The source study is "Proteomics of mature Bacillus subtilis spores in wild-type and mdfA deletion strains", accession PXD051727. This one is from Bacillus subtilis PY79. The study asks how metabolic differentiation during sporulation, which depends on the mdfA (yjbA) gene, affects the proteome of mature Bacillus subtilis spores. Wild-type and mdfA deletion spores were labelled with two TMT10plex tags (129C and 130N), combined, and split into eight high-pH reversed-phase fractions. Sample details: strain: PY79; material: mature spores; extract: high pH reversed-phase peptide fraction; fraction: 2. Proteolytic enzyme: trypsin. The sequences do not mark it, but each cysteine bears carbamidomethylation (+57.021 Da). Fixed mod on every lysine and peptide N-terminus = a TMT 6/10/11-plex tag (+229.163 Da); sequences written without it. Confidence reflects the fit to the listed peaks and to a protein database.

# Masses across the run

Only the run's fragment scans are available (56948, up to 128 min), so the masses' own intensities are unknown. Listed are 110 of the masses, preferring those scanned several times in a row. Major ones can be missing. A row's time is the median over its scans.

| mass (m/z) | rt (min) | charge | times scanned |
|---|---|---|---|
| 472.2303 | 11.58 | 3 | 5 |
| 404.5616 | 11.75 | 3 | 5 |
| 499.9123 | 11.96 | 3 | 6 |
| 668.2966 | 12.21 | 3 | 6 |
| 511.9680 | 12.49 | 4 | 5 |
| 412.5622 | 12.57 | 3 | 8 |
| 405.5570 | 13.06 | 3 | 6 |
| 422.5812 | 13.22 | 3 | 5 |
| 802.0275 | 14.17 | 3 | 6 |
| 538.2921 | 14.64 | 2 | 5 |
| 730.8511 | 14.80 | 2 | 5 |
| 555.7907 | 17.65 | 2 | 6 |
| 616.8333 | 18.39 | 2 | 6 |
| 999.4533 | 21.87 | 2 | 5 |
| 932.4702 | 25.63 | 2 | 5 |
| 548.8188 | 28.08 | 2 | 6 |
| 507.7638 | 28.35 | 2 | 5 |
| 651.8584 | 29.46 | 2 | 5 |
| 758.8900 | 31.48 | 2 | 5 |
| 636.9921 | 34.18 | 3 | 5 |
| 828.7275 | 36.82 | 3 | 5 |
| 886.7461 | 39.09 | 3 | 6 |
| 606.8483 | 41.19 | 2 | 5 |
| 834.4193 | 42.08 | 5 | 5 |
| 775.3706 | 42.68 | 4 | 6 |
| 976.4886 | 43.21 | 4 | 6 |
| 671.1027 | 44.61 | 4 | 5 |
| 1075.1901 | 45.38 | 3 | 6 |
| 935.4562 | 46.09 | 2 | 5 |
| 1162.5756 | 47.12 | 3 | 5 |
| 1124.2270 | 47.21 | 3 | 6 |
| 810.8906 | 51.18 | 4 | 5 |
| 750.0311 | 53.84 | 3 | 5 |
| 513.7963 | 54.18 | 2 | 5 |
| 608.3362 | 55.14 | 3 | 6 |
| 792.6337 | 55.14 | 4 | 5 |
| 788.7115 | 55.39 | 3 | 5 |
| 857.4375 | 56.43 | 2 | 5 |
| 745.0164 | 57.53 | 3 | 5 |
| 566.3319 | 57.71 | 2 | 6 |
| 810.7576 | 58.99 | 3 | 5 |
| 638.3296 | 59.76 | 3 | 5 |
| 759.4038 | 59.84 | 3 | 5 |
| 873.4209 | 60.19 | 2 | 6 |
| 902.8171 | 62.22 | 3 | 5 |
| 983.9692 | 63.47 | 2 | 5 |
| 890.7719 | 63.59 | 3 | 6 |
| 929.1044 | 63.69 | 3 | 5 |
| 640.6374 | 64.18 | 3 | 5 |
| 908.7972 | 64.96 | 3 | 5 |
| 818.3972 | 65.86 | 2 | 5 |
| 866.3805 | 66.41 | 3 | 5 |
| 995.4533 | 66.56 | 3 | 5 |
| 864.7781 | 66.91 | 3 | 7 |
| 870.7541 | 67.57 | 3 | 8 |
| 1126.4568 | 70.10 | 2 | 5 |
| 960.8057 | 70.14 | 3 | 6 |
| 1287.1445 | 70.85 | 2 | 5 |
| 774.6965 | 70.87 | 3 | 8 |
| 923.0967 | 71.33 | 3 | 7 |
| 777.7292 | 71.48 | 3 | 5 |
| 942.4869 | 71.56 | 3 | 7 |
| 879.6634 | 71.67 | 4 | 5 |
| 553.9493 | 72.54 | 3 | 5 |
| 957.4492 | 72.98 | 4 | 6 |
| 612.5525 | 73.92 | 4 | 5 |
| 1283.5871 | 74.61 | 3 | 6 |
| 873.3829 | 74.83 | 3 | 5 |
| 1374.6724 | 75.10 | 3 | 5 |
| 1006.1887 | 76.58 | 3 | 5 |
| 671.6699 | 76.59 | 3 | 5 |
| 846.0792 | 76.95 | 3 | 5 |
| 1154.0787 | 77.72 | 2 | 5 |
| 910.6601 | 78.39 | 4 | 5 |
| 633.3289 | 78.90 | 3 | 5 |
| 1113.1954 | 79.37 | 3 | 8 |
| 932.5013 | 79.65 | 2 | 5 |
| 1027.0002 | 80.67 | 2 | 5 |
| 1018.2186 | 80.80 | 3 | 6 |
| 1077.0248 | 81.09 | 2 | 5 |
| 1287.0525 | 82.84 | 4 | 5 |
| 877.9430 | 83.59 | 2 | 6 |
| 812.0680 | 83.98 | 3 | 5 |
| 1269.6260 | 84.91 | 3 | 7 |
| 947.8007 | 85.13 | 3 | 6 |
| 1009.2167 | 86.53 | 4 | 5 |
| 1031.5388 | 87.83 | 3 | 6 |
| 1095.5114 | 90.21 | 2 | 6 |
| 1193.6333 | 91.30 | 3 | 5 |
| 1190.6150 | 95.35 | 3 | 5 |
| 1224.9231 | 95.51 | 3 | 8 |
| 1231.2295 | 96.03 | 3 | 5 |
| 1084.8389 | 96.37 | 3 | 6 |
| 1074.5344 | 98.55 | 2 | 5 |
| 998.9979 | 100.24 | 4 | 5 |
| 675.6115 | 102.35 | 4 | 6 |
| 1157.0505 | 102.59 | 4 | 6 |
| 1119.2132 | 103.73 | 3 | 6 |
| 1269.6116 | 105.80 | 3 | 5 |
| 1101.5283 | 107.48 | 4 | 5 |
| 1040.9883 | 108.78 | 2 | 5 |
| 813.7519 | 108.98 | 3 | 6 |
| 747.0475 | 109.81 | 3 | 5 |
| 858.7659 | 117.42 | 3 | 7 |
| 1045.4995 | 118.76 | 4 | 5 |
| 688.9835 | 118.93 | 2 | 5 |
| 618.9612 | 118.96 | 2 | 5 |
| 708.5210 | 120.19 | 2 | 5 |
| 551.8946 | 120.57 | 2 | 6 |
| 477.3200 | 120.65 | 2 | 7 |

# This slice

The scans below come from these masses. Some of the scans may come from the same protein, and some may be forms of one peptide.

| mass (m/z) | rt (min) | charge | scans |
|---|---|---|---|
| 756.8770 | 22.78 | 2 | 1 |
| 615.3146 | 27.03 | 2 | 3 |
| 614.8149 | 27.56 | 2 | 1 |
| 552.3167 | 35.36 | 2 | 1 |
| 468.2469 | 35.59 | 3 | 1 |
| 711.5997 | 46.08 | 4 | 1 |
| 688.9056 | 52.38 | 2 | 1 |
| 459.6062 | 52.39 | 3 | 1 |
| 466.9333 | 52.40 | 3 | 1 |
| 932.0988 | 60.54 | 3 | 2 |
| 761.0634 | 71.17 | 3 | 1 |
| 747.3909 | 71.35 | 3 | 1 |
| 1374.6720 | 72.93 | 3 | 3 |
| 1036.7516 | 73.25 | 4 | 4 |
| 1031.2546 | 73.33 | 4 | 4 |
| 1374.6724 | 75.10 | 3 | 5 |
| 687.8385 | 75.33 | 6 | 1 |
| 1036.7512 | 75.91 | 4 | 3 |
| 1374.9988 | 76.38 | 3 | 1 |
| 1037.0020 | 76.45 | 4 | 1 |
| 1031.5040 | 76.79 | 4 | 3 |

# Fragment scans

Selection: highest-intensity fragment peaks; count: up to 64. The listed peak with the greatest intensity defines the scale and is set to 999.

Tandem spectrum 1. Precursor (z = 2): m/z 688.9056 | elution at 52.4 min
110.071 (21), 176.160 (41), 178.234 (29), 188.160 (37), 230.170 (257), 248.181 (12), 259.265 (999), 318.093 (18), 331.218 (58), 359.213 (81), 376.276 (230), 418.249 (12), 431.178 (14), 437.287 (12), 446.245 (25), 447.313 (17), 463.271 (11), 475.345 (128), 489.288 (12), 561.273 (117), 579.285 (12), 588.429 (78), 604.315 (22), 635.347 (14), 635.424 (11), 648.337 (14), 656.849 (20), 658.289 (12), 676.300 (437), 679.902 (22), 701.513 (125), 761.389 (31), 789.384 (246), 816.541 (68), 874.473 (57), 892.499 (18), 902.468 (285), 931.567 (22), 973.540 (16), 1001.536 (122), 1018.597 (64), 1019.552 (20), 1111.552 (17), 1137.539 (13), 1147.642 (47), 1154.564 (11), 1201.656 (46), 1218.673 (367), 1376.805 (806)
Assigned peaks: 376.276 y1 +K; 475.345 y2 +V; 588.429 y3 +L; 701.513 y4 +L; 816.541 y5 +D; 931.567 y6 +D; 1018.597 y7 +S; 359.213 b1 +E; 446.245 b2 +S; 561.273 b3 +D; 676.300 b4 +D; 789.384 b5 +L; 902.468 b6 +L; 1001.536 b7 +V; 658.289 b4-18; 331.218 a1; 418.249 a2; 761.389 a5; 874.473 a6; 973.540 a7; 679.902 precursor-18^2; 1376.805 precursor; 318.093 internal SDD; 431.178 internal SDDL; 230.170 whole tag
Ranked matches: {"ESDDLLVK": 0.99}

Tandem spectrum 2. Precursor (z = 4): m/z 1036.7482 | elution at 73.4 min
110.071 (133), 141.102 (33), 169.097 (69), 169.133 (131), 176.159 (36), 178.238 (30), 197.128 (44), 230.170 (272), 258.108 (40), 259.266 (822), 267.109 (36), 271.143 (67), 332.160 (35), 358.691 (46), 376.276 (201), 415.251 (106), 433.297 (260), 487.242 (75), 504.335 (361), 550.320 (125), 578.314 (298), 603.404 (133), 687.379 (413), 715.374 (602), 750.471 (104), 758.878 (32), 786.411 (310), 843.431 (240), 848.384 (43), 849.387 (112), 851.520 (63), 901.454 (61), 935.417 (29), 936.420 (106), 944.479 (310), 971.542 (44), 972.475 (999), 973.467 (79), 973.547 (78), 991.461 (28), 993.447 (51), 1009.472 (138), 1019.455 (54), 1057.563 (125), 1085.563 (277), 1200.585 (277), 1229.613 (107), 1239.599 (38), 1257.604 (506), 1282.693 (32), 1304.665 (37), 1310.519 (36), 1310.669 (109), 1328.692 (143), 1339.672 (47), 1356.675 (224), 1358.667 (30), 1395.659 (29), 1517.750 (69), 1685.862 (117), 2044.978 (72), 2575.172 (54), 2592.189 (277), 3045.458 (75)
Assigned peaks: 376.276 y1 +K; 433.297 y2 +G; 504.335 y3 +A; 603.404 y4 +V; 750.471 y5 +F; 851.520 y6 +T; 1282.693 y10; 758.878 y12^2 +PD(na); 2044.978 y17; 2592.189 y22; 415.251 b2 +GQ; 578.314 b3 +Y; 715.374 b4 +H; 786.411 b5 +A; 843.431 b6 +G; 972.475 b7 +E; 1085.563 b8 +I; 1200.585 b9 +D; 1257.604 b10 +G; 1356.675 b11 +V; 2575.172 y22-17; 1239.599 b10-18; 550.320 a3; 687.379 a4; 944.479 a7; 1057.563 a8; 1229.613 a10; 141.102 internal PA-28; 169.097 internal PA; 169.133 internal VP-28; 197.128 internal VP; 258.108 internal AGE; 332.160 internal PAY; 110.071 imm H; 230.170 whole tag
Ranked matches: {"GQYHAGEIDGVPVPAYTDEDNVAPDSNTETFVAGK and a sodium ion in place of a proton (+21.982 Da), position not fixed by the fragments": 0.90}

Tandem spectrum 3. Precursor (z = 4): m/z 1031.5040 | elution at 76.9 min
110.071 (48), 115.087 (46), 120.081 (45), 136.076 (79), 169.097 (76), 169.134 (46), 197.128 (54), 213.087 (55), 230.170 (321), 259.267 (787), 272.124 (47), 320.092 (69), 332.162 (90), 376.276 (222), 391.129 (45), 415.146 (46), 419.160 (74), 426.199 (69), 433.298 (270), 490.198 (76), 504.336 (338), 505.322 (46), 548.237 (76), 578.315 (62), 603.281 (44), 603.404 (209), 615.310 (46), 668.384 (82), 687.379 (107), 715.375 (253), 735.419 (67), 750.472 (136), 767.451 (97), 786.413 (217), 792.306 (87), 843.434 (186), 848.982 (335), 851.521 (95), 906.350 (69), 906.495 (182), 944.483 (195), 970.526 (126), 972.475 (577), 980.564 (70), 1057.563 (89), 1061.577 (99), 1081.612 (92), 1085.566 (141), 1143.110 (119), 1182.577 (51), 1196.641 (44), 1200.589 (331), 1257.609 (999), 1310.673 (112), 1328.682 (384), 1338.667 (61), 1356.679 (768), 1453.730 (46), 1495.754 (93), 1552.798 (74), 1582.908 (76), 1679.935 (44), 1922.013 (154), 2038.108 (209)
Against scan 2, this peptide measures about 20.98 Da lighter. The peaks in common include scan 2's b10, b11, y1, y2, y3, y4, y5 and y6.
Assigned peaks: 376.276 y1 +K; 433.298 y2 +G; 504.336 y3 +A; 603.404 y4 +V; 750.472 y5 +F; 851.521 y6 +T; 980.564 y7 +E; 1081.612 y8 +T; 1196.641 y9 +N(deam); 1495.754 y12 +PDS; 1182.577 y32^3; 578.315 b3 +GQY; 715.375 b4 +H; 786.413 b5 +A; 843.434 b6 +G; 972.475 b7 +E; 1085.566 b8 +I; 1200.589 b9 +D; 1257.609 b10 +G; 1356.679 b11 +V; 1453.730 b12 +P; 1552.798 b13 +V; 1338.667 b11-18; 687.379 a4; 944.483 a7; 1057.563 a8; 1328.682 a11; 169.097 internal PA; 169.134 internal VP-28; 197.128 internal VP; 213.087 internal PD; 272.124 internal DGV; 332.162 internal PAY; 415.146 internal PDSN(deam); 548.237 internal PAYTD; 110.071 imm H; 120.081 imm F; 136.076 imm Y; 230.170 whole tag
Ranked matches: {"GQYHAGEIDGVPVPAYTDEDNVAPDSN(deam)TETFVAGK": 0.90}

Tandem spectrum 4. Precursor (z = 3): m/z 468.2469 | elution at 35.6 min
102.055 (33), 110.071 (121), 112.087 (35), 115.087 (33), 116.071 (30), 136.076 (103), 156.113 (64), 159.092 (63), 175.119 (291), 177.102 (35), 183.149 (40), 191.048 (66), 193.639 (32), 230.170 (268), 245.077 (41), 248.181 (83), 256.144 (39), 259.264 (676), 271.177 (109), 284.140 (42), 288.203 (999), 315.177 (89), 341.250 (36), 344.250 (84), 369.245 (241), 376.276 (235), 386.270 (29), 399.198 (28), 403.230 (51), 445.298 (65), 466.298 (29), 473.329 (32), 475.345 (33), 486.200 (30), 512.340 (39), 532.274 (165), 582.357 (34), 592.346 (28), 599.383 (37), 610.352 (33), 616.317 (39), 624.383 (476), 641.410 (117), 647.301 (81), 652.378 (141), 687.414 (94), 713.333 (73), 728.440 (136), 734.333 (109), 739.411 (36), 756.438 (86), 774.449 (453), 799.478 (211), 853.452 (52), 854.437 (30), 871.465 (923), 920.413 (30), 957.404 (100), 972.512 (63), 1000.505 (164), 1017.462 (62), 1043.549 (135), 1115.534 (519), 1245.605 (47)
Assigned peaks: 175.119 y1 +R; 288.203 y2 +L; 403.230 y3 +D; 532.274 y4 +E; 647.301 y5 +N(deam); 734.333 y6 +S; 920.413 y7 +W; 1017.462 y8 +P; 386.270 b1 +R; 193.639 b1^2; 756.438 b4 +PWS; 871.465 b5 +N(deam); 1000.505 b6 +E; 1115.534 b7 +D; 271.177 y2-17; 466.298 b2-17; 652.378 b3-17; 739.411 b4-17; 853.452 b5-18; 854.437 b5-17; 641.410 a3; 728.440 a4; 972.512 a6; 245.077 internal N(deam)E; 256.144 internal PW-28; 284.140 internal PW; 486.200 internal PWSN(deam); 102.055 imm E; 112.087 imm R-17; 159.092 imm W; 230.170 whole tag
Ranked matches: {"RPWSN(deam)EDLR": 0.99}

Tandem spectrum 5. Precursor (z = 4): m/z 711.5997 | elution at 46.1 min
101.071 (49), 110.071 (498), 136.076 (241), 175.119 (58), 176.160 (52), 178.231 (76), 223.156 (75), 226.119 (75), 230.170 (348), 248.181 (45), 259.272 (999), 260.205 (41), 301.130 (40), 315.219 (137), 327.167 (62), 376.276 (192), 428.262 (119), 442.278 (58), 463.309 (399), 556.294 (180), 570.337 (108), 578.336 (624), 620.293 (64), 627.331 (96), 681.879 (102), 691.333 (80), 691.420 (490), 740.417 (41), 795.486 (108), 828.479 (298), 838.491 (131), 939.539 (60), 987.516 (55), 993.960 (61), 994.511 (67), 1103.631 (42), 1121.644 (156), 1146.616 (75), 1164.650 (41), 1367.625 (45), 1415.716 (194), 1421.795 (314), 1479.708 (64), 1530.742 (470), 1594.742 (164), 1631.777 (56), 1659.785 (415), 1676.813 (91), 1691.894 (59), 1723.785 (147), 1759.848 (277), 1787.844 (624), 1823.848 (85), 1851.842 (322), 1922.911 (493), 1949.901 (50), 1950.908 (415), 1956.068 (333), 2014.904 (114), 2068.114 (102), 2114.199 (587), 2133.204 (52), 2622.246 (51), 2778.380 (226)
Assigned peaks: 376.276 y1 +K; 463.309 y2 +S; 578.336 y3 +D; 691.420 y4 +I; 828.479 y5 +H; 620.293 b4; 691.333 b5 +A; 1479.708 b12; 1594.742 b13 +D; 1723.785 b14 +E; 1851.842 b15 +Q; 2014.904 b16 +Y; 223.156 y2-18^2; 556.294 b4-64; 627.331 b5-64; 740.417 b6-64; 1146.616 b9-64; 1415.716 b12-64; 1530.742 b13-64; 1659.785 b14-64; 1787.844 b15-64; 1950.908 b16-64; 1823.848 a15; 101.071 imm Q; 110.071 imm H; 136.076 imm Y; 230.170 whole tag
Ranked matches: {"GM(ox)ADAISYRGPDDEQYHIDSK selected as M+1": 0.99}

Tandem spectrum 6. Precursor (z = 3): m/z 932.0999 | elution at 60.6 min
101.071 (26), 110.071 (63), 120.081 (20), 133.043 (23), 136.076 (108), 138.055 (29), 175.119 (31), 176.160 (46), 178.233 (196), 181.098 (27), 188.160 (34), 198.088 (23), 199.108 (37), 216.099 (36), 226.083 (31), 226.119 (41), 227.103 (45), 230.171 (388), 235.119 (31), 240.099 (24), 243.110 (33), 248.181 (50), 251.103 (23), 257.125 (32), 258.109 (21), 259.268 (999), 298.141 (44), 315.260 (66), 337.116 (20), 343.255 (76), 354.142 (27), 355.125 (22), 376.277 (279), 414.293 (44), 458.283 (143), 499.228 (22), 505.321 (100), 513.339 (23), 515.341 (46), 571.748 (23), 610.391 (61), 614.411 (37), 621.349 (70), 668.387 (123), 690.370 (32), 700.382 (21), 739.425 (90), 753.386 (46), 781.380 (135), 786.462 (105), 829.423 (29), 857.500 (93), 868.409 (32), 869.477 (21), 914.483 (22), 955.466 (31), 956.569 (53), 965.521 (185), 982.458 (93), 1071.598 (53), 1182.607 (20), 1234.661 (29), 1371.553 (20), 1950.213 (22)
Assigned peaks: 376.277 y1 +K; 505.321 y2 +E; 668.387 y3 +Y; 739.425 y4 +A; 965.521 y6 +PE; 343.255 b1 +L; 458.283 b2 +D; 621.349 b3 +Y; 781.380 b4 +C; 868.409 b5 +S; 982.458 b6 +N; 1371.553 b9 +CND; 315.260 a1; 753.386 a4; 298.141 internal PEA; 133.043 imm C(cam); 136.076 imm Y; 230.171 whole tag
Ranked matches: {"LDYCSNCNDELNTPEAYEK selected as M+1": 0.98}

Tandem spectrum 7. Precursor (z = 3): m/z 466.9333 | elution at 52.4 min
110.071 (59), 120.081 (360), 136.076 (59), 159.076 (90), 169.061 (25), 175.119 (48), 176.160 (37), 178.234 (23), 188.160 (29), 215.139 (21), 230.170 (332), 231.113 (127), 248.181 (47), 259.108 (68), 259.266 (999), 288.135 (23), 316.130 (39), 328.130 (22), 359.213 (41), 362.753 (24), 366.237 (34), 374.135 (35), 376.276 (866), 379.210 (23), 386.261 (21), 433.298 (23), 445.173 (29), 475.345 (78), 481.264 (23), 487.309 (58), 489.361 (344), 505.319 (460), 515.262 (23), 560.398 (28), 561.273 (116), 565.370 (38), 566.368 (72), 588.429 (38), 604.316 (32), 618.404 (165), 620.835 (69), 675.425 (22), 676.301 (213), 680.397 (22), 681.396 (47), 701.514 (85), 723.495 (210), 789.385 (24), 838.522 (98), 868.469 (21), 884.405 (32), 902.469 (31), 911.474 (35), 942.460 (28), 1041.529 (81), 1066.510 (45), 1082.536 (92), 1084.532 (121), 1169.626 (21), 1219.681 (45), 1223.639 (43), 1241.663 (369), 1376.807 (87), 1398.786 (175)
Compared with scan 1, the neutral mass is about 21.98 Da heavier. Shared peaks include scan 1's b1, b3, y1, y2, y3 and y4. Shifted by that mass: scan 1's y5 to 838.522.
Assigned peaks: 376.276 y1 +K; 475.345 y2 +V; 588.429 y3 +L; 701.514 y4 +L; 838.522 y5 +D(na); 359.213 b1 +E; 561.273 b3 +SD; 1398.786 precursor; 230.170 whole tag
Ranked matches: {"ESDDLLVK + a sodium ion in place of a proton (+21.982 Da) (site open)": 0.90}

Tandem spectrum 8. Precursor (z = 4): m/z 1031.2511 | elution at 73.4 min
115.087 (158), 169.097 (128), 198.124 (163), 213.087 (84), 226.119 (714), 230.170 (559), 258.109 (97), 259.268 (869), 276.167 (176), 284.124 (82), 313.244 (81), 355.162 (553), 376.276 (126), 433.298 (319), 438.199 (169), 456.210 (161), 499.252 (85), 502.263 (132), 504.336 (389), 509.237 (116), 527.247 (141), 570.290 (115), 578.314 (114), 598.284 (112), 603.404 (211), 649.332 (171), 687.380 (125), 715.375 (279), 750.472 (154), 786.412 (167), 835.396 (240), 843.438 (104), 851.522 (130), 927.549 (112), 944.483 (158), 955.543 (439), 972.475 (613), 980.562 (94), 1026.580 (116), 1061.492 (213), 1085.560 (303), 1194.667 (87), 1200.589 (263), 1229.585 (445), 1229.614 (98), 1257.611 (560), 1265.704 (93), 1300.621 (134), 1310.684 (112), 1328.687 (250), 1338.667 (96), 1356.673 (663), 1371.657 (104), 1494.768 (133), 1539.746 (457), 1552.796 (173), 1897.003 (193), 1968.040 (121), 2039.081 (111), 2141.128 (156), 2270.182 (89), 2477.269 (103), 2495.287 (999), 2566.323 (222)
Relative to scan 3, this peptide measures about 1.01 Da lighter. Shared peaks include that scan's b13, y1, y2, y3, y4, y5, y6 and y7. Moved by the same mass: scan 3's y12 to 1494.768.
Assigned peaks: 376.276 y1 +K; 433.298 y2 +G; 504.336 y3 +A; 603.404 y4 +V; 750.472 y5 +F; 851.522 y6 +T; 980.562 y7 +E; 1494.768 y12; 578.314 b3 +GQY; 715.375 b4 +H; 786.412 b5 +A; 843.438 b6 +G; 972.475 b7 +E; 1085.560 b8 +I; 1200.589 b9 +D; 1257.611 b10 +G; 1356.673 b11 +V; 1552.796 b13 +PV; 1229.585 b21^2; 1338.667 b11-18; 687.380 a4; 944.483 a7; 1229.614 a10; 1328.687 a11; 258.109 internal AGE; 284.124 internal APD; 230.170 whole tag
Ranked matches: {"GQYHAGEIDGVPVPAYTDEDNVAPDSNTETFVAGK": 0.99}

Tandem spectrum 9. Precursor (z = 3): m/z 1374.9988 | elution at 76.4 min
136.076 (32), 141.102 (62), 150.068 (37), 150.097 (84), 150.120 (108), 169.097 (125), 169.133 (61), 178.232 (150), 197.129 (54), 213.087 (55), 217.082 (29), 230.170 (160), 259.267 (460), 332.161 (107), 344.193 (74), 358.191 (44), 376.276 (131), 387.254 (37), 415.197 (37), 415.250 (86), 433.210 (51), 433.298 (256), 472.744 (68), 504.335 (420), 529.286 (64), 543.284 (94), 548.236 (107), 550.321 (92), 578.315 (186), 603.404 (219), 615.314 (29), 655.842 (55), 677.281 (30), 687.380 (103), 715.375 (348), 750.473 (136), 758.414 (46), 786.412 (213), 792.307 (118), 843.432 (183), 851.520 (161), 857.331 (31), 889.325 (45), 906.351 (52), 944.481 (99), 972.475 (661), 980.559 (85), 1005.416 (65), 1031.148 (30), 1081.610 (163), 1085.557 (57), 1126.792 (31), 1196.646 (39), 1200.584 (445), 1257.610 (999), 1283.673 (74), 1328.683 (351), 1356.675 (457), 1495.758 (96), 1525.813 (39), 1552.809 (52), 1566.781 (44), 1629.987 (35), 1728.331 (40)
Same neutral mass as scan 3, in a different charge state and at about the same time. The peaks in common include scan 3's y3, y4, y5, y6, y7, y8, y9 and y12.
Assigned peaks: 376.276 y1 +K; 433.298 y2 +G; 504.335 y3 +A; 603.404 y4 +V; 750.473 y5 +F; 851.520 y6 +T; 980.559 y7 +E; 1081.610 y8 +T; 1196.646 y9 +N(deam); 1283.673 y10 +S; 1495.758 y12 +PD; 1566.781 y13 +A; 415.250 b2 +GQ; 578.315 b3 +Y; 715.375 b4 +H; 358.191 b4^2; 786.412 b5 +A; 843.432 b6 +G; 972.475 b7 +E; 1085.557 b8 +I; 543.284 b8^2; 1200.584 b9 +D; 1257.610 b10 +G; 1356.675 b11 +V; 1552.809 b13 +PV; 387.254 a2; 550.321 a3; 687.380 a4; 758.414 a5; 944.481 a7; 1328.683 a11; 141.102 internal PA-28; 169.097 internal PA; 169.133 internal VP-28; 197.129 internal VP; 213.087 internal PD; 217.082 internal TD; 332.161 internal PAY; 433.210 internal PAYT; 548.236 internal PAYTD; 677.281 internal PAYTDE; 136.076 imm Y; 230.170 whole tag
Ranked matches: {"GQYHAGEIDGVPVPAYTDEDNVAPDSN(deam)TETFVAGK": 0.99}

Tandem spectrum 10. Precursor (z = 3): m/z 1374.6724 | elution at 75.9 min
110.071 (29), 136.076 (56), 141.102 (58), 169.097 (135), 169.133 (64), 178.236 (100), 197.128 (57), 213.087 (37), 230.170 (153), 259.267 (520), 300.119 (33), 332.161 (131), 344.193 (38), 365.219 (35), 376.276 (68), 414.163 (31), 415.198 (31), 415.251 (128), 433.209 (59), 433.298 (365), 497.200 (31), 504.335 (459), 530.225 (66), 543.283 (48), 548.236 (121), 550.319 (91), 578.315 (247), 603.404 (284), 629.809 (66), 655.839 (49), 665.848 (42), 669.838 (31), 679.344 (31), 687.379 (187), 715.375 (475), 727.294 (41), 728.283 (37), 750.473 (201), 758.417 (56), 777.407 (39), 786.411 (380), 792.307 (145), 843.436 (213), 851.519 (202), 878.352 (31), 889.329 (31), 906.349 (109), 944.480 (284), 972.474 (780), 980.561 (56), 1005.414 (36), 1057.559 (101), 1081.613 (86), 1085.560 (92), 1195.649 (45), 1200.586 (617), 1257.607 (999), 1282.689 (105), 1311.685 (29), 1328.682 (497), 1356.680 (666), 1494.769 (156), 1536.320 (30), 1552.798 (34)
Same neutral mass as scan 8, at another charge, but 3 min later. Recurring here: that scan's y1, y2, y3, y4, y5, y6, y7 and y12.
Assigned peaks: 376.276 y1 +K; 433.298 y2 +G; 504.335 y3 +A; 603.404 y4 +V; 750.473 y5 +F; 851.519 y6 +T; 980.561 y7 +E; 1081.613 y8 +T; 1195.649 y9 +N; 1282.689 y10 +S; 1494.769 y12 +PD; 415.251 b2 +GQ; 578.315 b3 +Y; 715.375 b4 +H; 786.411 b5 +A; 843.436 b6 +G; 972.474 b7 +E; 1085.560 b8 +I; 543.283 b8^2; 1200.586 b9 +D; 1257.607 b10 +G; 1356.680 b11 +V; 1552.798 b13 +PV; 669.838 b11-18^2; 550.319 a3; 687.379 a4; 758.417 a5; 944.480 a7; 1057.559 a8; 1328.682 a11; 141.102 internal PA-28; 169.097 internal PA; 169.133 internal VP-28; 197.128 internal VP; 213.087 internal PD; 300.119 internal PDS; 332.161 internal PAY; 365.219 internal PVPA; 414.163 internal PDSN; 433.209 internal PAYT; 548.236 internal PAYTD; 110.071 imm H; 136.076 imm Y; 230.170 whole tag
Ranked matches: {"GQYHAGEIDGVPVPAYTDEDNVAPDSNTETFVAGK": 0.99}

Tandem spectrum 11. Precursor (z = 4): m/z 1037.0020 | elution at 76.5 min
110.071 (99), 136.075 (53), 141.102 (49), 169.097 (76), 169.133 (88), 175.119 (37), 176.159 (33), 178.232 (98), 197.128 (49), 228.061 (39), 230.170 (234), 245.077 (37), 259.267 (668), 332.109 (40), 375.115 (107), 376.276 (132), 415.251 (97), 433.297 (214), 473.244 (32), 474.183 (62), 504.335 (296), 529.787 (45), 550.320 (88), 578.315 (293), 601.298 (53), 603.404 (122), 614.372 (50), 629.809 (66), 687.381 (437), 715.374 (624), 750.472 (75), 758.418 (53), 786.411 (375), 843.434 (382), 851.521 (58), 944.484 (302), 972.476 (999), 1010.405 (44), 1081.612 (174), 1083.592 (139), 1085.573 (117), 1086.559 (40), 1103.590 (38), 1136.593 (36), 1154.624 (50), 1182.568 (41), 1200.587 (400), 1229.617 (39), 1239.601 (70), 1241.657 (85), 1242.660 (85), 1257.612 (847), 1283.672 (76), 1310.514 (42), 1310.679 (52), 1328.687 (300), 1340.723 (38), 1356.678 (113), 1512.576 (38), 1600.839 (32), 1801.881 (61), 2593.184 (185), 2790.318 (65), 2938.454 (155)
Assigned peaks: 376.276 y1 +K; 433.297 y2 +G; 504.335 y3 +A; 603.404 y4 +V; 750.472 y5 +F; 851.521 y6 +T; 1081.612 y8 +TE; 1283.672 y10 +SN(deam); 415.251 b2 +GQ; 578.315 b3 +Y; 550.320 a3; 136.075 imm Y; 230.170 whole tag
Ranked matches: {"GQYQAGEIDGVPVPSYTEEDNVAPDSN(deam)TETFVAGK selected as M+1": 0.50, "GQYQAGEIDGVPVPSYTEEDN(deam)VAPDSN(deam)TETFVAGK": 0.30, "GQYQ(deam)AGEIDGVPVPSYTEEDNVAPDSN(deam)TETFVAGK": 0.05, "something unlisted": 0.15}

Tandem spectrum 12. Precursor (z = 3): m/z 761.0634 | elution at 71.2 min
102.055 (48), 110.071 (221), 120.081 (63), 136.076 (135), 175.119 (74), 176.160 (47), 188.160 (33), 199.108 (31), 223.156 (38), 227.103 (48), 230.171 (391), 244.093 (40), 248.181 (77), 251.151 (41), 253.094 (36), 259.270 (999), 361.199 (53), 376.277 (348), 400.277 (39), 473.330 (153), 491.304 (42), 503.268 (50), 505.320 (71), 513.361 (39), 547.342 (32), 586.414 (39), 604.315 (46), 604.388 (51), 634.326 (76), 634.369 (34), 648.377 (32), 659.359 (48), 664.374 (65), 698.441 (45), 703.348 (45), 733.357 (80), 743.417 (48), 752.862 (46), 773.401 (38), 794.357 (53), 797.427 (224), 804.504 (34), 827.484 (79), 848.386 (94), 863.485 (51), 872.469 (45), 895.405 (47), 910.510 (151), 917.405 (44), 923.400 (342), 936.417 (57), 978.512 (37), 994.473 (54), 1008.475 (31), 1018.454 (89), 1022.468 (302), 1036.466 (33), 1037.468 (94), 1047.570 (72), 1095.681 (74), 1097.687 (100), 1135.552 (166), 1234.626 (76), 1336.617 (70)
Assigned peaks: 376.277 y1 +K; 505.320 y2 +E; 634.369 y3 +E; 797.427 y4 +Y; 910.510 y5 +L; 1047.570 y6 +H; 634.326 b4; 794.357 b5 +C; 923.400 b6 +E; 1022.468 b7 +V; 1135.552 b8 +I; 1234.626 b9 +V; 491.304 a3; 895.405 a6; 994.473 a7; 102.055 imm E; 110.071 imm H; 136.076 imm Y; 230.171 whole tag
Ranked matches: {"TTSDCEVIVHLYEEK": 0.99}

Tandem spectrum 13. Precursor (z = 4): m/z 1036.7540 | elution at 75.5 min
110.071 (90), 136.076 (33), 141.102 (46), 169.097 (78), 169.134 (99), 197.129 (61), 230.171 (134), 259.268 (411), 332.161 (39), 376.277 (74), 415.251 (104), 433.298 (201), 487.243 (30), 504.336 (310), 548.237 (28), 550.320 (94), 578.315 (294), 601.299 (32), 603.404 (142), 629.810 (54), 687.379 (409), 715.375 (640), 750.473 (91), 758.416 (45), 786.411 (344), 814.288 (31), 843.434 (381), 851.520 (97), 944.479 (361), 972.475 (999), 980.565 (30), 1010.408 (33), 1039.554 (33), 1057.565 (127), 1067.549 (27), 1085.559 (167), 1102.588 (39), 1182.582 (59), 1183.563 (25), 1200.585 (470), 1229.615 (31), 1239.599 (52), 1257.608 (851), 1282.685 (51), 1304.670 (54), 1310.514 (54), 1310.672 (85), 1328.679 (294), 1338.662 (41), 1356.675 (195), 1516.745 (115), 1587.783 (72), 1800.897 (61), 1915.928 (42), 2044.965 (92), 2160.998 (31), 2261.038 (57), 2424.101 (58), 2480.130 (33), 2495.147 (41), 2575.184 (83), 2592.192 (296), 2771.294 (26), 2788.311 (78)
Same precursor as scan 2, but 2 min later. Recurring here: that scan's y2, y3, y4, y5, y6, y10, y17 and y22.
Assigned peaks: 376.277 y1 +K; 433.298 y2 +G; 504.336 y3 +A; 603.404 y4 +V; 750.473 y5 +F; 851.520 y6 +T; 980.565 y7 +E; 1282.685 y10 +SNT; 1516.745 y12 +PD(na); 1587.783 y13 +A; 1800.897 y15 +NV; 1915.928 y16 +D; 2044.965 y17 +E; 2261.038 y19 +TD; 2424.101 y20 +Y; 2495.147 y21 +A; 2592.192 y22 +P; 2788.311 y24 +PV; 415.251 b2 +GQ; 578.315 b3 +Y; 715.375 b4 +H; 786.411 b5 +A; 843.434 b6 +G; 972.475 b7 +E; 1085.559 b8 +I; 1200.585 b9 +D; 1257.608 b10 +G; 1356.675 b11 +V; 2575.184 y22-17; 2771.294 y24-17; 1067.549 b8-18; 1182.582 b9-18; 1183.563 b9-17; 1239.599 b10-18; 1338.662 b11-18; 550.320 a3; 687.379 a4; 758.416 a5; 944.479 a7; 1057.565 a8; 1229.615 a10; 1328.679 a11; 141.102 internal PA-28; 169.097 internal PA; 169.134 internal VP-28; 197.129 internal VP; 332.161 internal PAY; 548.237 internal PAYTD; 110.071 imm H; 136.076 imm Y; 230.171 whole tag
Ranked matches: {"GQYHAGEIDGVPVPAYTDEDNVAPDSNTETFVAGK, carrying a sodium ion in place of a proton (+21.982 Da) at an undetermined site": 0.90}

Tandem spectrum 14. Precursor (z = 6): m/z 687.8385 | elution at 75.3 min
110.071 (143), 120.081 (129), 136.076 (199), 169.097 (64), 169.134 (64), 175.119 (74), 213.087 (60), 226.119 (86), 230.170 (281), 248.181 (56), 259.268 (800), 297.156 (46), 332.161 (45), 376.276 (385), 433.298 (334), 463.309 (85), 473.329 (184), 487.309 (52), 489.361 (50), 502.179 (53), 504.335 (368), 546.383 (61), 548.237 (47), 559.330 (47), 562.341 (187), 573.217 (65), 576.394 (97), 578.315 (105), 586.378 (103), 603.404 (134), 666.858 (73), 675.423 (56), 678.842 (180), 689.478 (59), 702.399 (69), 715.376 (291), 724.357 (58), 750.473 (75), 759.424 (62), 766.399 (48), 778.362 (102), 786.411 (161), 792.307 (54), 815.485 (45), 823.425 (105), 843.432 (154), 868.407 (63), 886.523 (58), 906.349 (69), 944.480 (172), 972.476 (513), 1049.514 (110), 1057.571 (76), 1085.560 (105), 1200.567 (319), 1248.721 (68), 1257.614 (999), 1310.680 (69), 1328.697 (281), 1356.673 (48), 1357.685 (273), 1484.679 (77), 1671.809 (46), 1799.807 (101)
Same neutral mass as scan 10, in a different charge state. Recurring here: that scan's b8, b10, b11, y1, y2, y3, y4 and y5.
Assigned peaks: 376.276 y1 +K; 433.298 y2 +G; 504.335 y3 +A; 603.404 y4 +V; 750.473 y5 +F; 578.315 b3 +GQY; 715.376 b4 +H; 786.411 b5 +A; 843.432 b6 +G; 972.476 b7 +E; 1085.560 b8 +I; 1257.614 b10 +DG; 1356.673 b11 +V; 678.842 b11^2; 487.309 y3-17; 586.378 y4-17; 944.480 a7; 1057.571 a8; 169.097 internal PA; 213.087 internal PD; 332.161 internal PAY; 548.237 internal PAYTD; 110.071 imm H; 120.081 imm F; 136.076 imm Y; 230.170 whole tag
Ranked matches: {"GQYHAGEIDGVPVPAYTDEDNVAPDSNTETFVAGK": 0.90}

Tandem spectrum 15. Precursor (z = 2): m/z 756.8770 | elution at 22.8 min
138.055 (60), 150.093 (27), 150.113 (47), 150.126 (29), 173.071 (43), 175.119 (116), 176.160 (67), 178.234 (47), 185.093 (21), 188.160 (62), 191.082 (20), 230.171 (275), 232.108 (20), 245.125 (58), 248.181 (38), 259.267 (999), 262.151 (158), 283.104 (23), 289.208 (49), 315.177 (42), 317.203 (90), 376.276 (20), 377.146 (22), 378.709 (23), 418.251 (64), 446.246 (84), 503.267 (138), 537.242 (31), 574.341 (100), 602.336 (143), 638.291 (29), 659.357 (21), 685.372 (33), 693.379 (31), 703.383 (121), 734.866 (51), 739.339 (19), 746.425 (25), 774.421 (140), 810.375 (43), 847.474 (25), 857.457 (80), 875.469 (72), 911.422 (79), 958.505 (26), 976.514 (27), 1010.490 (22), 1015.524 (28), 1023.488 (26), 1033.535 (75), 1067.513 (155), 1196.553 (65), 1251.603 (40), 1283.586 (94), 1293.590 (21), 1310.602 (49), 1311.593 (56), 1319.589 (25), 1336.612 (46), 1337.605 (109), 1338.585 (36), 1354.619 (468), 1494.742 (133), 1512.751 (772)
Assigned peaks: 175.119 y1 +R; 262.151 y2 +S; 537.242 y4 +GW(diox); 638.291 y5 +T; 739.339 y6 +T; 810.375 y7 +A; 911.422 y8 +T; 1010.490 y9 +V; 1067.513 y10 +G; 1196.553 y11 +E; 317.203 b1 +S; 446.246 b2 +E; 503.267 b3 +G; 602.336 b4 +V; 703.383 b5 +T; 774.421 b6 +A; 875.469 b7 +T; 976.514 b8 +T; 1033.535 b9 +G; 1251.603 b10 +W(diox); 245.125 y2-17; 685.372 b5-18; 857.457 b7-18; 958.505 b8-18; 1015.524 b9-18; 289.208 a1; 418.251 a2; 574.341 a4; 746.425 a6; 847.474 a7; 1512.751 precursor; 377.146 internal TGW(diox); 230.171 whole tag
Ranked matches: {"SEGVTATTGW(diox)SR": 0.90}

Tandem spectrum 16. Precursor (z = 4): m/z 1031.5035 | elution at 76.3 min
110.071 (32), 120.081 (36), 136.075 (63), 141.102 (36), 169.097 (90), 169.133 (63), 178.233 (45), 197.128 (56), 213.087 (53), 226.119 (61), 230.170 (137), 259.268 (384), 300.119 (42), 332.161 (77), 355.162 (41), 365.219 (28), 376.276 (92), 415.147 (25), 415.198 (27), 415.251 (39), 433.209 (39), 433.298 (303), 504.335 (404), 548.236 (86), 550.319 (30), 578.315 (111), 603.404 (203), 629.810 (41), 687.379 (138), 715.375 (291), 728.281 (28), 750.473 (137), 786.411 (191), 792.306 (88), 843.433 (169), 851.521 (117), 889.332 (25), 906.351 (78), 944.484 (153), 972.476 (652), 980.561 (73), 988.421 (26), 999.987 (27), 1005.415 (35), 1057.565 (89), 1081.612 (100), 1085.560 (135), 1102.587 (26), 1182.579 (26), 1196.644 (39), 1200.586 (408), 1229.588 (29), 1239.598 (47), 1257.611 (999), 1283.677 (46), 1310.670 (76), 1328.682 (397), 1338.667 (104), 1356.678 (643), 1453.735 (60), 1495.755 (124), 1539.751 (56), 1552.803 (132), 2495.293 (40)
The same precursor as scan 3. Recurring here: scan 3's y3, y4, y5, y6, y7, y8, y9 and y12.
Assigned peaks: 376.276 y1 +K; 433.298 y2 +G; 504.335 y3 +A; 603.404 y4 +V; 750.473 y5 +F; 851.521 y6 +T; 980.561 y7 +E; 1081.612 y8 +T; 1196.644 y9 +N(deam); 1283.677 y10 +S; 1495.755 y12 +PD; 415.251 b2 +GQ; 578.315 b3 +Y; 715.375 b4 +H; 786.411 b5 +A; 843.433 b6 +G; 972.476 b7 +E; 1085.560 b8 +I; 1200.586 b9 +D; 1257.611 b10 +G; 1356.678 b11 +V; 1453.735 b12 +P; 1552.803 b13 +V; 1239.598 b10-18; 1338.667 b11-18; 550.319 a3; 687.379 a4; 944.484 a7; 1057.565 a8; 1328.682 a11; 141.102 internal PA-28; 169.097 internal PA; 169.133 internal VP-28; 197.128 internal VP; 213.087 internal PD; 300.119 internal PDS; 332.161 internal PAY; 365.219 internal PVPA; 415.147 internal PDSN(deam); 433.209 internal PAYT; 548.236 internal PAYTD; 110.071 imm H; 120.081 imm F; 136.075 imm Y; 230.170 whole tag
Ranked matches: {"GQYHAGEIDGVPVPAYTDEDNVAPDSN(deam)TETFVAGK": 0.98}

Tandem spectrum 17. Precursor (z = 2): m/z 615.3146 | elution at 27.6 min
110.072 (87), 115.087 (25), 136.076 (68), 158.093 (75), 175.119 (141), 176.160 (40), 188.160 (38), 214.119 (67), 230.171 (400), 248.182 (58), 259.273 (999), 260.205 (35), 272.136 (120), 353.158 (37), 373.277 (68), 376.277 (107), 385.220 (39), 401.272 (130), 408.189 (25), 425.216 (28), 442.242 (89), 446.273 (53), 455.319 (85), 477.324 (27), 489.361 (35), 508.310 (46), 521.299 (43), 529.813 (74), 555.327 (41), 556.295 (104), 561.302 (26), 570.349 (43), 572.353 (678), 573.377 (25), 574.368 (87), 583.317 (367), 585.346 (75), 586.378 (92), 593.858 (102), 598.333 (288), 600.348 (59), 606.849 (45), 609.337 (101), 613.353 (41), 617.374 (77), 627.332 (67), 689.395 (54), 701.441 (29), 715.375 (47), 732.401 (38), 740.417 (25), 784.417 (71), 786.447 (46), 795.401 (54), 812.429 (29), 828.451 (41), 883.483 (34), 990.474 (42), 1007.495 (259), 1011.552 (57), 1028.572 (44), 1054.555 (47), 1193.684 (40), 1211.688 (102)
Assigned peaks: 175.119 y1 +R; 425.216 y3 +SY; 609.337 y5 +AI; 795.401 y7 +AD; 158.093 y1-17; 408.189 y3-17; 556.295 b4-64; 627.332 b5-64; 740.417 b6-64; 136.076 imm Y; 230.171 whole tag
Ranked matches: {"GM(ox)ADAISYR selected as M+1": 0.60, "something unlisted": 0.40}

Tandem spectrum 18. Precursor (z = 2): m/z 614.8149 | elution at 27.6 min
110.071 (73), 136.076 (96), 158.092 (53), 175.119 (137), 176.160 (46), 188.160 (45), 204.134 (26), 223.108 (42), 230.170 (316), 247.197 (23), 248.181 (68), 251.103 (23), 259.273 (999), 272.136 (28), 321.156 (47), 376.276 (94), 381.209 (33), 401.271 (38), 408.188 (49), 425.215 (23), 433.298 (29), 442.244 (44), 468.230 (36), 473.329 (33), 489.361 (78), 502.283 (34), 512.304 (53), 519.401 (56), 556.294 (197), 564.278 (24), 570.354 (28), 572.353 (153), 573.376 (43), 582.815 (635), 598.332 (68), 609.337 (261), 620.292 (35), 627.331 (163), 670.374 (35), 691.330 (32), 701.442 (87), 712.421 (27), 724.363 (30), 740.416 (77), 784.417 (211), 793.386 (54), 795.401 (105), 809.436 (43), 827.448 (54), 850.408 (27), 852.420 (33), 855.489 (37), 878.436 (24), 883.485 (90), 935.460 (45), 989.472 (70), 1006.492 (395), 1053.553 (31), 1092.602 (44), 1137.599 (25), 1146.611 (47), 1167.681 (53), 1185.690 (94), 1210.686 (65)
Assigned peaks: 175.119 y1 +R; 425.215 y3 +SY; 609.337 y5 +AI; 724.363 y6 +D; 795.401 y7 +A; 620.292 b4; 691.330 b5 +A; 158.092 y1-17; 321.156 y2-17; 408.188 y3-17; 878.436 y8-64; 556.294 b4-64; 627.331 b5-64; 740.416 b6-64; 827.448 b7-64; 582.815 precursor-64^2; 136.076 imm Y; 230.170 whole tag
Ranked matches: {"GM(ox)ADAISYR": 0.90}

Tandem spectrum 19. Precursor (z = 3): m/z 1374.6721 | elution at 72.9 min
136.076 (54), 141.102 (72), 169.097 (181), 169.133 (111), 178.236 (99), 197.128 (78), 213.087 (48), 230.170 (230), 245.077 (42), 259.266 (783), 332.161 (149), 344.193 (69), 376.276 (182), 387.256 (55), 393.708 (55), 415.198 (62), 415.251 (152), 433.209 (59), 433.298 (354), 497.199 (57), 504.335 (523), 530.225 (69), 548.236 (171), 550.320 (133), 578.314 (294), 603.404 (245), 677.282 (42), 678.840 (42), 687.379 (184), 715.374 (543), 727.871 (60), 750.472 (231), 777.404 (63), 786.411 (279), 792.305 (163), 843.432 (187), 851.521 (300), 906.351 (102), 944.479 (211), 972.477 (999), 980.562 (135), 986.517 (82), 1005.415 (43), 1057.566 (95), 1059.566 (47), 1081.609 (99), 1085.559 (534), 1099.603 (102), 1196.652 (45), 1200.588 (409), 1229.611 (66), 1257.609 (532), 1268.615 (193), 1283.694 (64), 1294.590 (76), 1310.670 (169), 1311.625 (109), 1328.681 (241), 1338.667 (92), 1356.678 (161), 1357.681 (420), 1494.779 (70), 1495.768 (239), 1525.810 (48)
The same precursor as scan 10, but 3 min earlier. Shared peaks include that scan's y1, y2, y3, y4, y5, y6, y7 and y8.
Assigned peaks: 376.276 y1 +K; 433.298 y2 +G; 504.335 y3 +A; 603.404 y4 +V; 750.472 y5 +F; 851.521 y6 +T; 980.562 y7 +E; 1081.609 y8 +T; 415.251 b2 +GQ; 578.314 b3 +Y; 715.374 b4 +H; 786.411 b5 +A; 393.708 b5^2; 843.432 b6 +G; 972.477 b7 +E; 1085.559 b8 +I; 1200.588 b9 +D; 1257.609 b10 +G; 1356.678 b11 +V; 678.840 b11^2; 1338.667 b11-18; 387.256 a2; 550.320 a3; 687.379 a4; 944.479 a7; 1057.566 a8; 1229.611 a10; 1328.681 a11; 141.102 internal PA-28; 169.097 internal PA; 169.133 internal VP-28; 197.128 internal VP; 213.087 internal PD; 245.077 internal DE; 332.161 internal PAY; 433.209 internal PAYT; 548.236 internal PAYTD; 677.282 internal PAYTDE; 136.076 imm Y; 230.170 whole tag
Ranked matches: {"GQYHAGEIDGVPVPAYTDEDNVAPDSNTETFVAGK": 0.98}

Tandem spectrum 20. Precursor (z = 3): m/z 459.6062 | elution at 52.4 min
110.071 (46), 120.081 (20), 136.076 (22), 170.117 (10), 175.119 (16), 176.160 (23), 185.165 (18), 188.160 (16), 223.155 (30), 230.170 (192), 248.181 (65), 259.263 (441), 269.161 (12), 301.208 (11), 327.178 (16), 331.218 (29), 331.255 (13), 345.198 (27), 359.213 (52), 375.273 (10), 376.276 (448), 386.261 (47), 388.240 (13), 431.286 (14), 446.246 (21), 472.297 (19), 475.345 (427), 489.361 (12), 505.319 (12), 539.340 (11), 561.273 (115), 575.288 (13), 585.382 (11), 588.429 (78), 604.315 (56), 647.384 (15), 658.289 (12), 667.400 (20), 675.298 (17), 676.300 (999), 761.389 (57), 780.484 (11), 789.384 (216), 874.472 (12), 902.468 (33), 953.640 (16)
The same neutral mass as scan 1, at another charge and at about the same time. Shared peaks include scan 1's b2, b3, b4, b5, b6, y1, y2 and y3.
Assigned peaks: 376.276 y1 +K; 475.345 y2 +V; 588.429 y3 +L; 359.213 b1 +E; 446.246 b2 +S; 561.273 b3 +D; 676.300 b4 +D; 789.384 b5 +L; 902.468 b6 +L; 658.289 b4-18; 331.218 a1; 761.389 a5; 874.472 a6; 230.170 whole tag
Ranked matches: {"ESDDLLVK": 0.99}

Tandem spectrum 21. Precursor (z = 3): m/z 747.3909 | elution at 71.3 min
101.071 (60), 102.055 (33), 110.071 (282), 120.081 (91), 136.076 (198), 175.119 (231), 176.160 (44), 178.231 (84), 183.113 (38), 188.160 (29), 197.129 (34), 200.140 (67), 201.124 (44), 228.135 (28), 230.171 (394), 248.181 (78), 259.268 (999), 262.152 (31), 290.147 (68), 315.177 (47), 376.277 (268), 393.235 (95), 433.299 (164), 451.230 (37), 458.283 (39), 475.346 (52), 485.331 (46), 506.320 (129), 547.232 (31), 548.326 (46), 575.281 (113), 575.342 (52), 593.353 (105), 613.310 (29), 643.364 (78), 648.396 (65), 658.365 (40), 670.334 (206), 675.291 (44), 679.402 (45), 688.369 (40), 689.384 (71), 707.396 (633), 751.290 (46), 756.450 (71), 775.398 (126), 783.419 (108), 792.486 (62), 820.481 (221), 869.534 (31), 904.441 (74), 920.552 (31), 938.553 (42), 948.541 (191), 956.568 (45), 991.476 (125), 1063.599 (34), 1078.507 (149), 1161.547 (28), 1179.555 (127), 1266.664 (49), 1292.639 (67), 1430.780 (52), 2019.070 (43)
Assigned peaks: 175.119 y1 +R; 290.147 y2 +D; 575.281 y5 +GVE; 688.369 y6 +L; 775.398 y7 +S; 904.441 y8 +E; 991.476 y9 +S; 1078.507 y10 +S; 1179.555 y11 +T; 1292.639 y12 +I; 393.235 b1 +Y; 506.320 b2 +I; 593.353 b3 +S; 707.396 b4 +N; 820.481 b5 +I; 948.541 b6 +Q; 1161.547 y11-18; 575.342 b3-18; 689.384 b4-18; 679.402 a4; 792.486 a5; 183.113 internal IS-18; 200.140 internal NI-28; 201.124 internal IS; 228.135 internal NI; 101.071 imm Q; 102.055 imm E; 136.076 imm Y; 230.171 whole tag
Ranked matches: {"YISNIQITSSESLGVEDR": 0.99}

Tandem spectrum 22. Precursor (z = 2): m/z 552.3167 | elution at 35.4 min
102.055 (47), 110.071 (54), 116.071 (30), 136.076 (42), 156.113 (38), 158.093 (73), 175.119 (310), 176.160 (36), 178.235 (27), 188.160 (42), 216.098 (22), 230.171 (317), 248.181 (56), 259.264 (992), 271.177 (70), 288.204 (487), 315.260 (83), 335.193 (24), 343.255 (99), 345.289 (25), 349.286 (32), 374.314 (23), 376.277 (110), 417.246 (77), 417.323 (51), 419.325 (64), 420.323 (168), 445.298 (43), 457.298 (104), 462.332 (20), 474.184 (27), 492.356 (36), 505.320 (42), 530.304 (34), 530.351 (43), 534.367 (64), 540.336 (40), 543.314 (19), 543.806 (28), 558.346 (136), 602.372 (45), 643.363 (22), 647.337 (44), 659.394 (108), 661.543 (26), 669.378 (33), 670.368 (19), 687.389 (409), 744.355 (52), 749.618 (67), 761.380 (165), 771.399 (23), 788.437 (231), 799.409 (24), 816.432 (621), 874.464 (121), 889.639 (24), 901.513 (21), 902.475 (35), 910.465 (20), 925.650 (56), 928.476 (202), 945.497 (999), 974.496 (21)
Assigned peaks: 175.119 y1 +R; 288.204 y2 +I; 417.246 y3 +E; 647.337 y5 +TE; 761.380 y6 +N; 343.255 b1 +L; 457.298 b2 +N; 558.346 b3 +T; 687.389 b4 +E; 816.432 b5 +E; 158.093 y1-17; 271.177 y2-17; 744.355 y6-17; 540.336 b3-18; 669.378 b4-18; 670.368 b4-17; 799.409 b5-17; 315.260 a1; 530.351 a3; 659.394 a4; 788.437 a5; 543.314 precursor-18^2; 543.806 precursor-17^2; 474.184 internal NTEE; 102.055 imm E; 230.171 whole tag
Ranked matches: {"LNTEEIR": 0.99}

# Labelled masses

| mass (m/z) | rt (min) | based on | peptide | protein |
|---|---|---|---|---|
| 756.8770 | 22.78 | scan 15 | SEGVTATTGW(diox)SR | zwf |
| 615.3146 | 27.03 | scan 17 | GM(ox)ADAISYR selected as M+1 (uncertain) | asnH, if the peptide is right |
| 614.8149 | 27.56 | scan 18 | GM(ox)ADAISYR | asnH |
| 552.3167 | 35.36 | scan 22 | LNTEEIR | zwf |
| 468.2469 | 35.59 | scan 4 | RPWSN(deam)EDLR | zwf |
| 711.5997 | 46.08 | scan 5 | GM(ox)ADAISYRGPDDEQYHIDSK selected as M+1 | asnH |
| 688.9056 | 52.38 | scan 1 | ESDDLLVK | zwf |
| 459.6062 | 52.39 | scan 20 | ESDDLLVK | zwf |
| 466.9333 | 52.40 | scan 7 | ESDDLLVK plus a sodium ion in place of a proton (+21.982 Da), site not determined | zwf |
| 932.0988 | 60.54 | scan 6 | LDYCSNCNDELNTPEAYEK selected as M+1 | zwf |
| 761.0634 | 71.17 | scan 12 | TTSDCEVIVHLYEEK | asnH |
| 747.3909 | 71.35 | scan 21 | YISNIQITSSESLGVEDR | zwf |
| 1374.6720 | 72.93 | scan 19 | GQYHAGEIDGVPVPAYTDEDNVAPDSNTETFVAGK | zwf |
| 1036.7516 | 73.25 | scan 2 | GQYHAGEIDGVPVPAYTDEDNVAPDSNTETFVAGK plus a sodium ion in place of a proton (+21.982 Da), site not determined | zwf |
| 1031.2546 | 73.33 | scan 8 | GQYHAGEIDGVPVPAYTDEDNVAPDSNTETFVAGK | zwf |
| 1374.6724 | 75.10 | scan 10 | GQYHAGEIDGVPVPAYTDEDNVAPDSNTETFVAGK | zwf |
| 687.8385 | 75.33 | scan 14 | GQYHAGEIDGVPVPAYTDEDNVAPDSNTETFVAGK | zwf |
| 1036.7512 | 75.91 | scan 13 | GQYHAGEIDGVPVPAYTDEDNVAPDSNTETFVAGK with a sodium ion in place of a proton (+21.982 Da); the site is not settled | zwf |
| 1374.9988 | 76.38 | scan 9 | GQYHAGEIDGVPVPAYTDEDNVAPDSN(deam)TETFVAGK | zwf |
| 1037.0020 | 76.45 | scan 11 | GQYQAGEIDGVPVPSYTEEDNVAPDSN(deam)TETFVAGK selected as M+1 (modification uncertain) | a variant or close relative of zwf |
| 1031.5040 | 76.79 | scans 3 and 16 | GQYHAGEIDGVPVPAYTDEDNVAPDSN(deam)TETFVAGK | zwf |

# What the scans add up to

- Scans 1, 2, 3, 4, 6, 7, 8, 9, 10, 11, 13, 14, 15, 16, 19, 20, 21 and 22: 8 peptides of Glucose-6-phosphate 1-dehydrogenase (zwf, P54547) or of its close relatives.
- Scans 5, 12 and 18: 3 peptides of Asparagine synthetase [glutamine-hydrolyzing] 2 (asnH, P42113). These scans cover residues 25-45 and 97-111 of its 747 residues. Scan 17 may belong here too.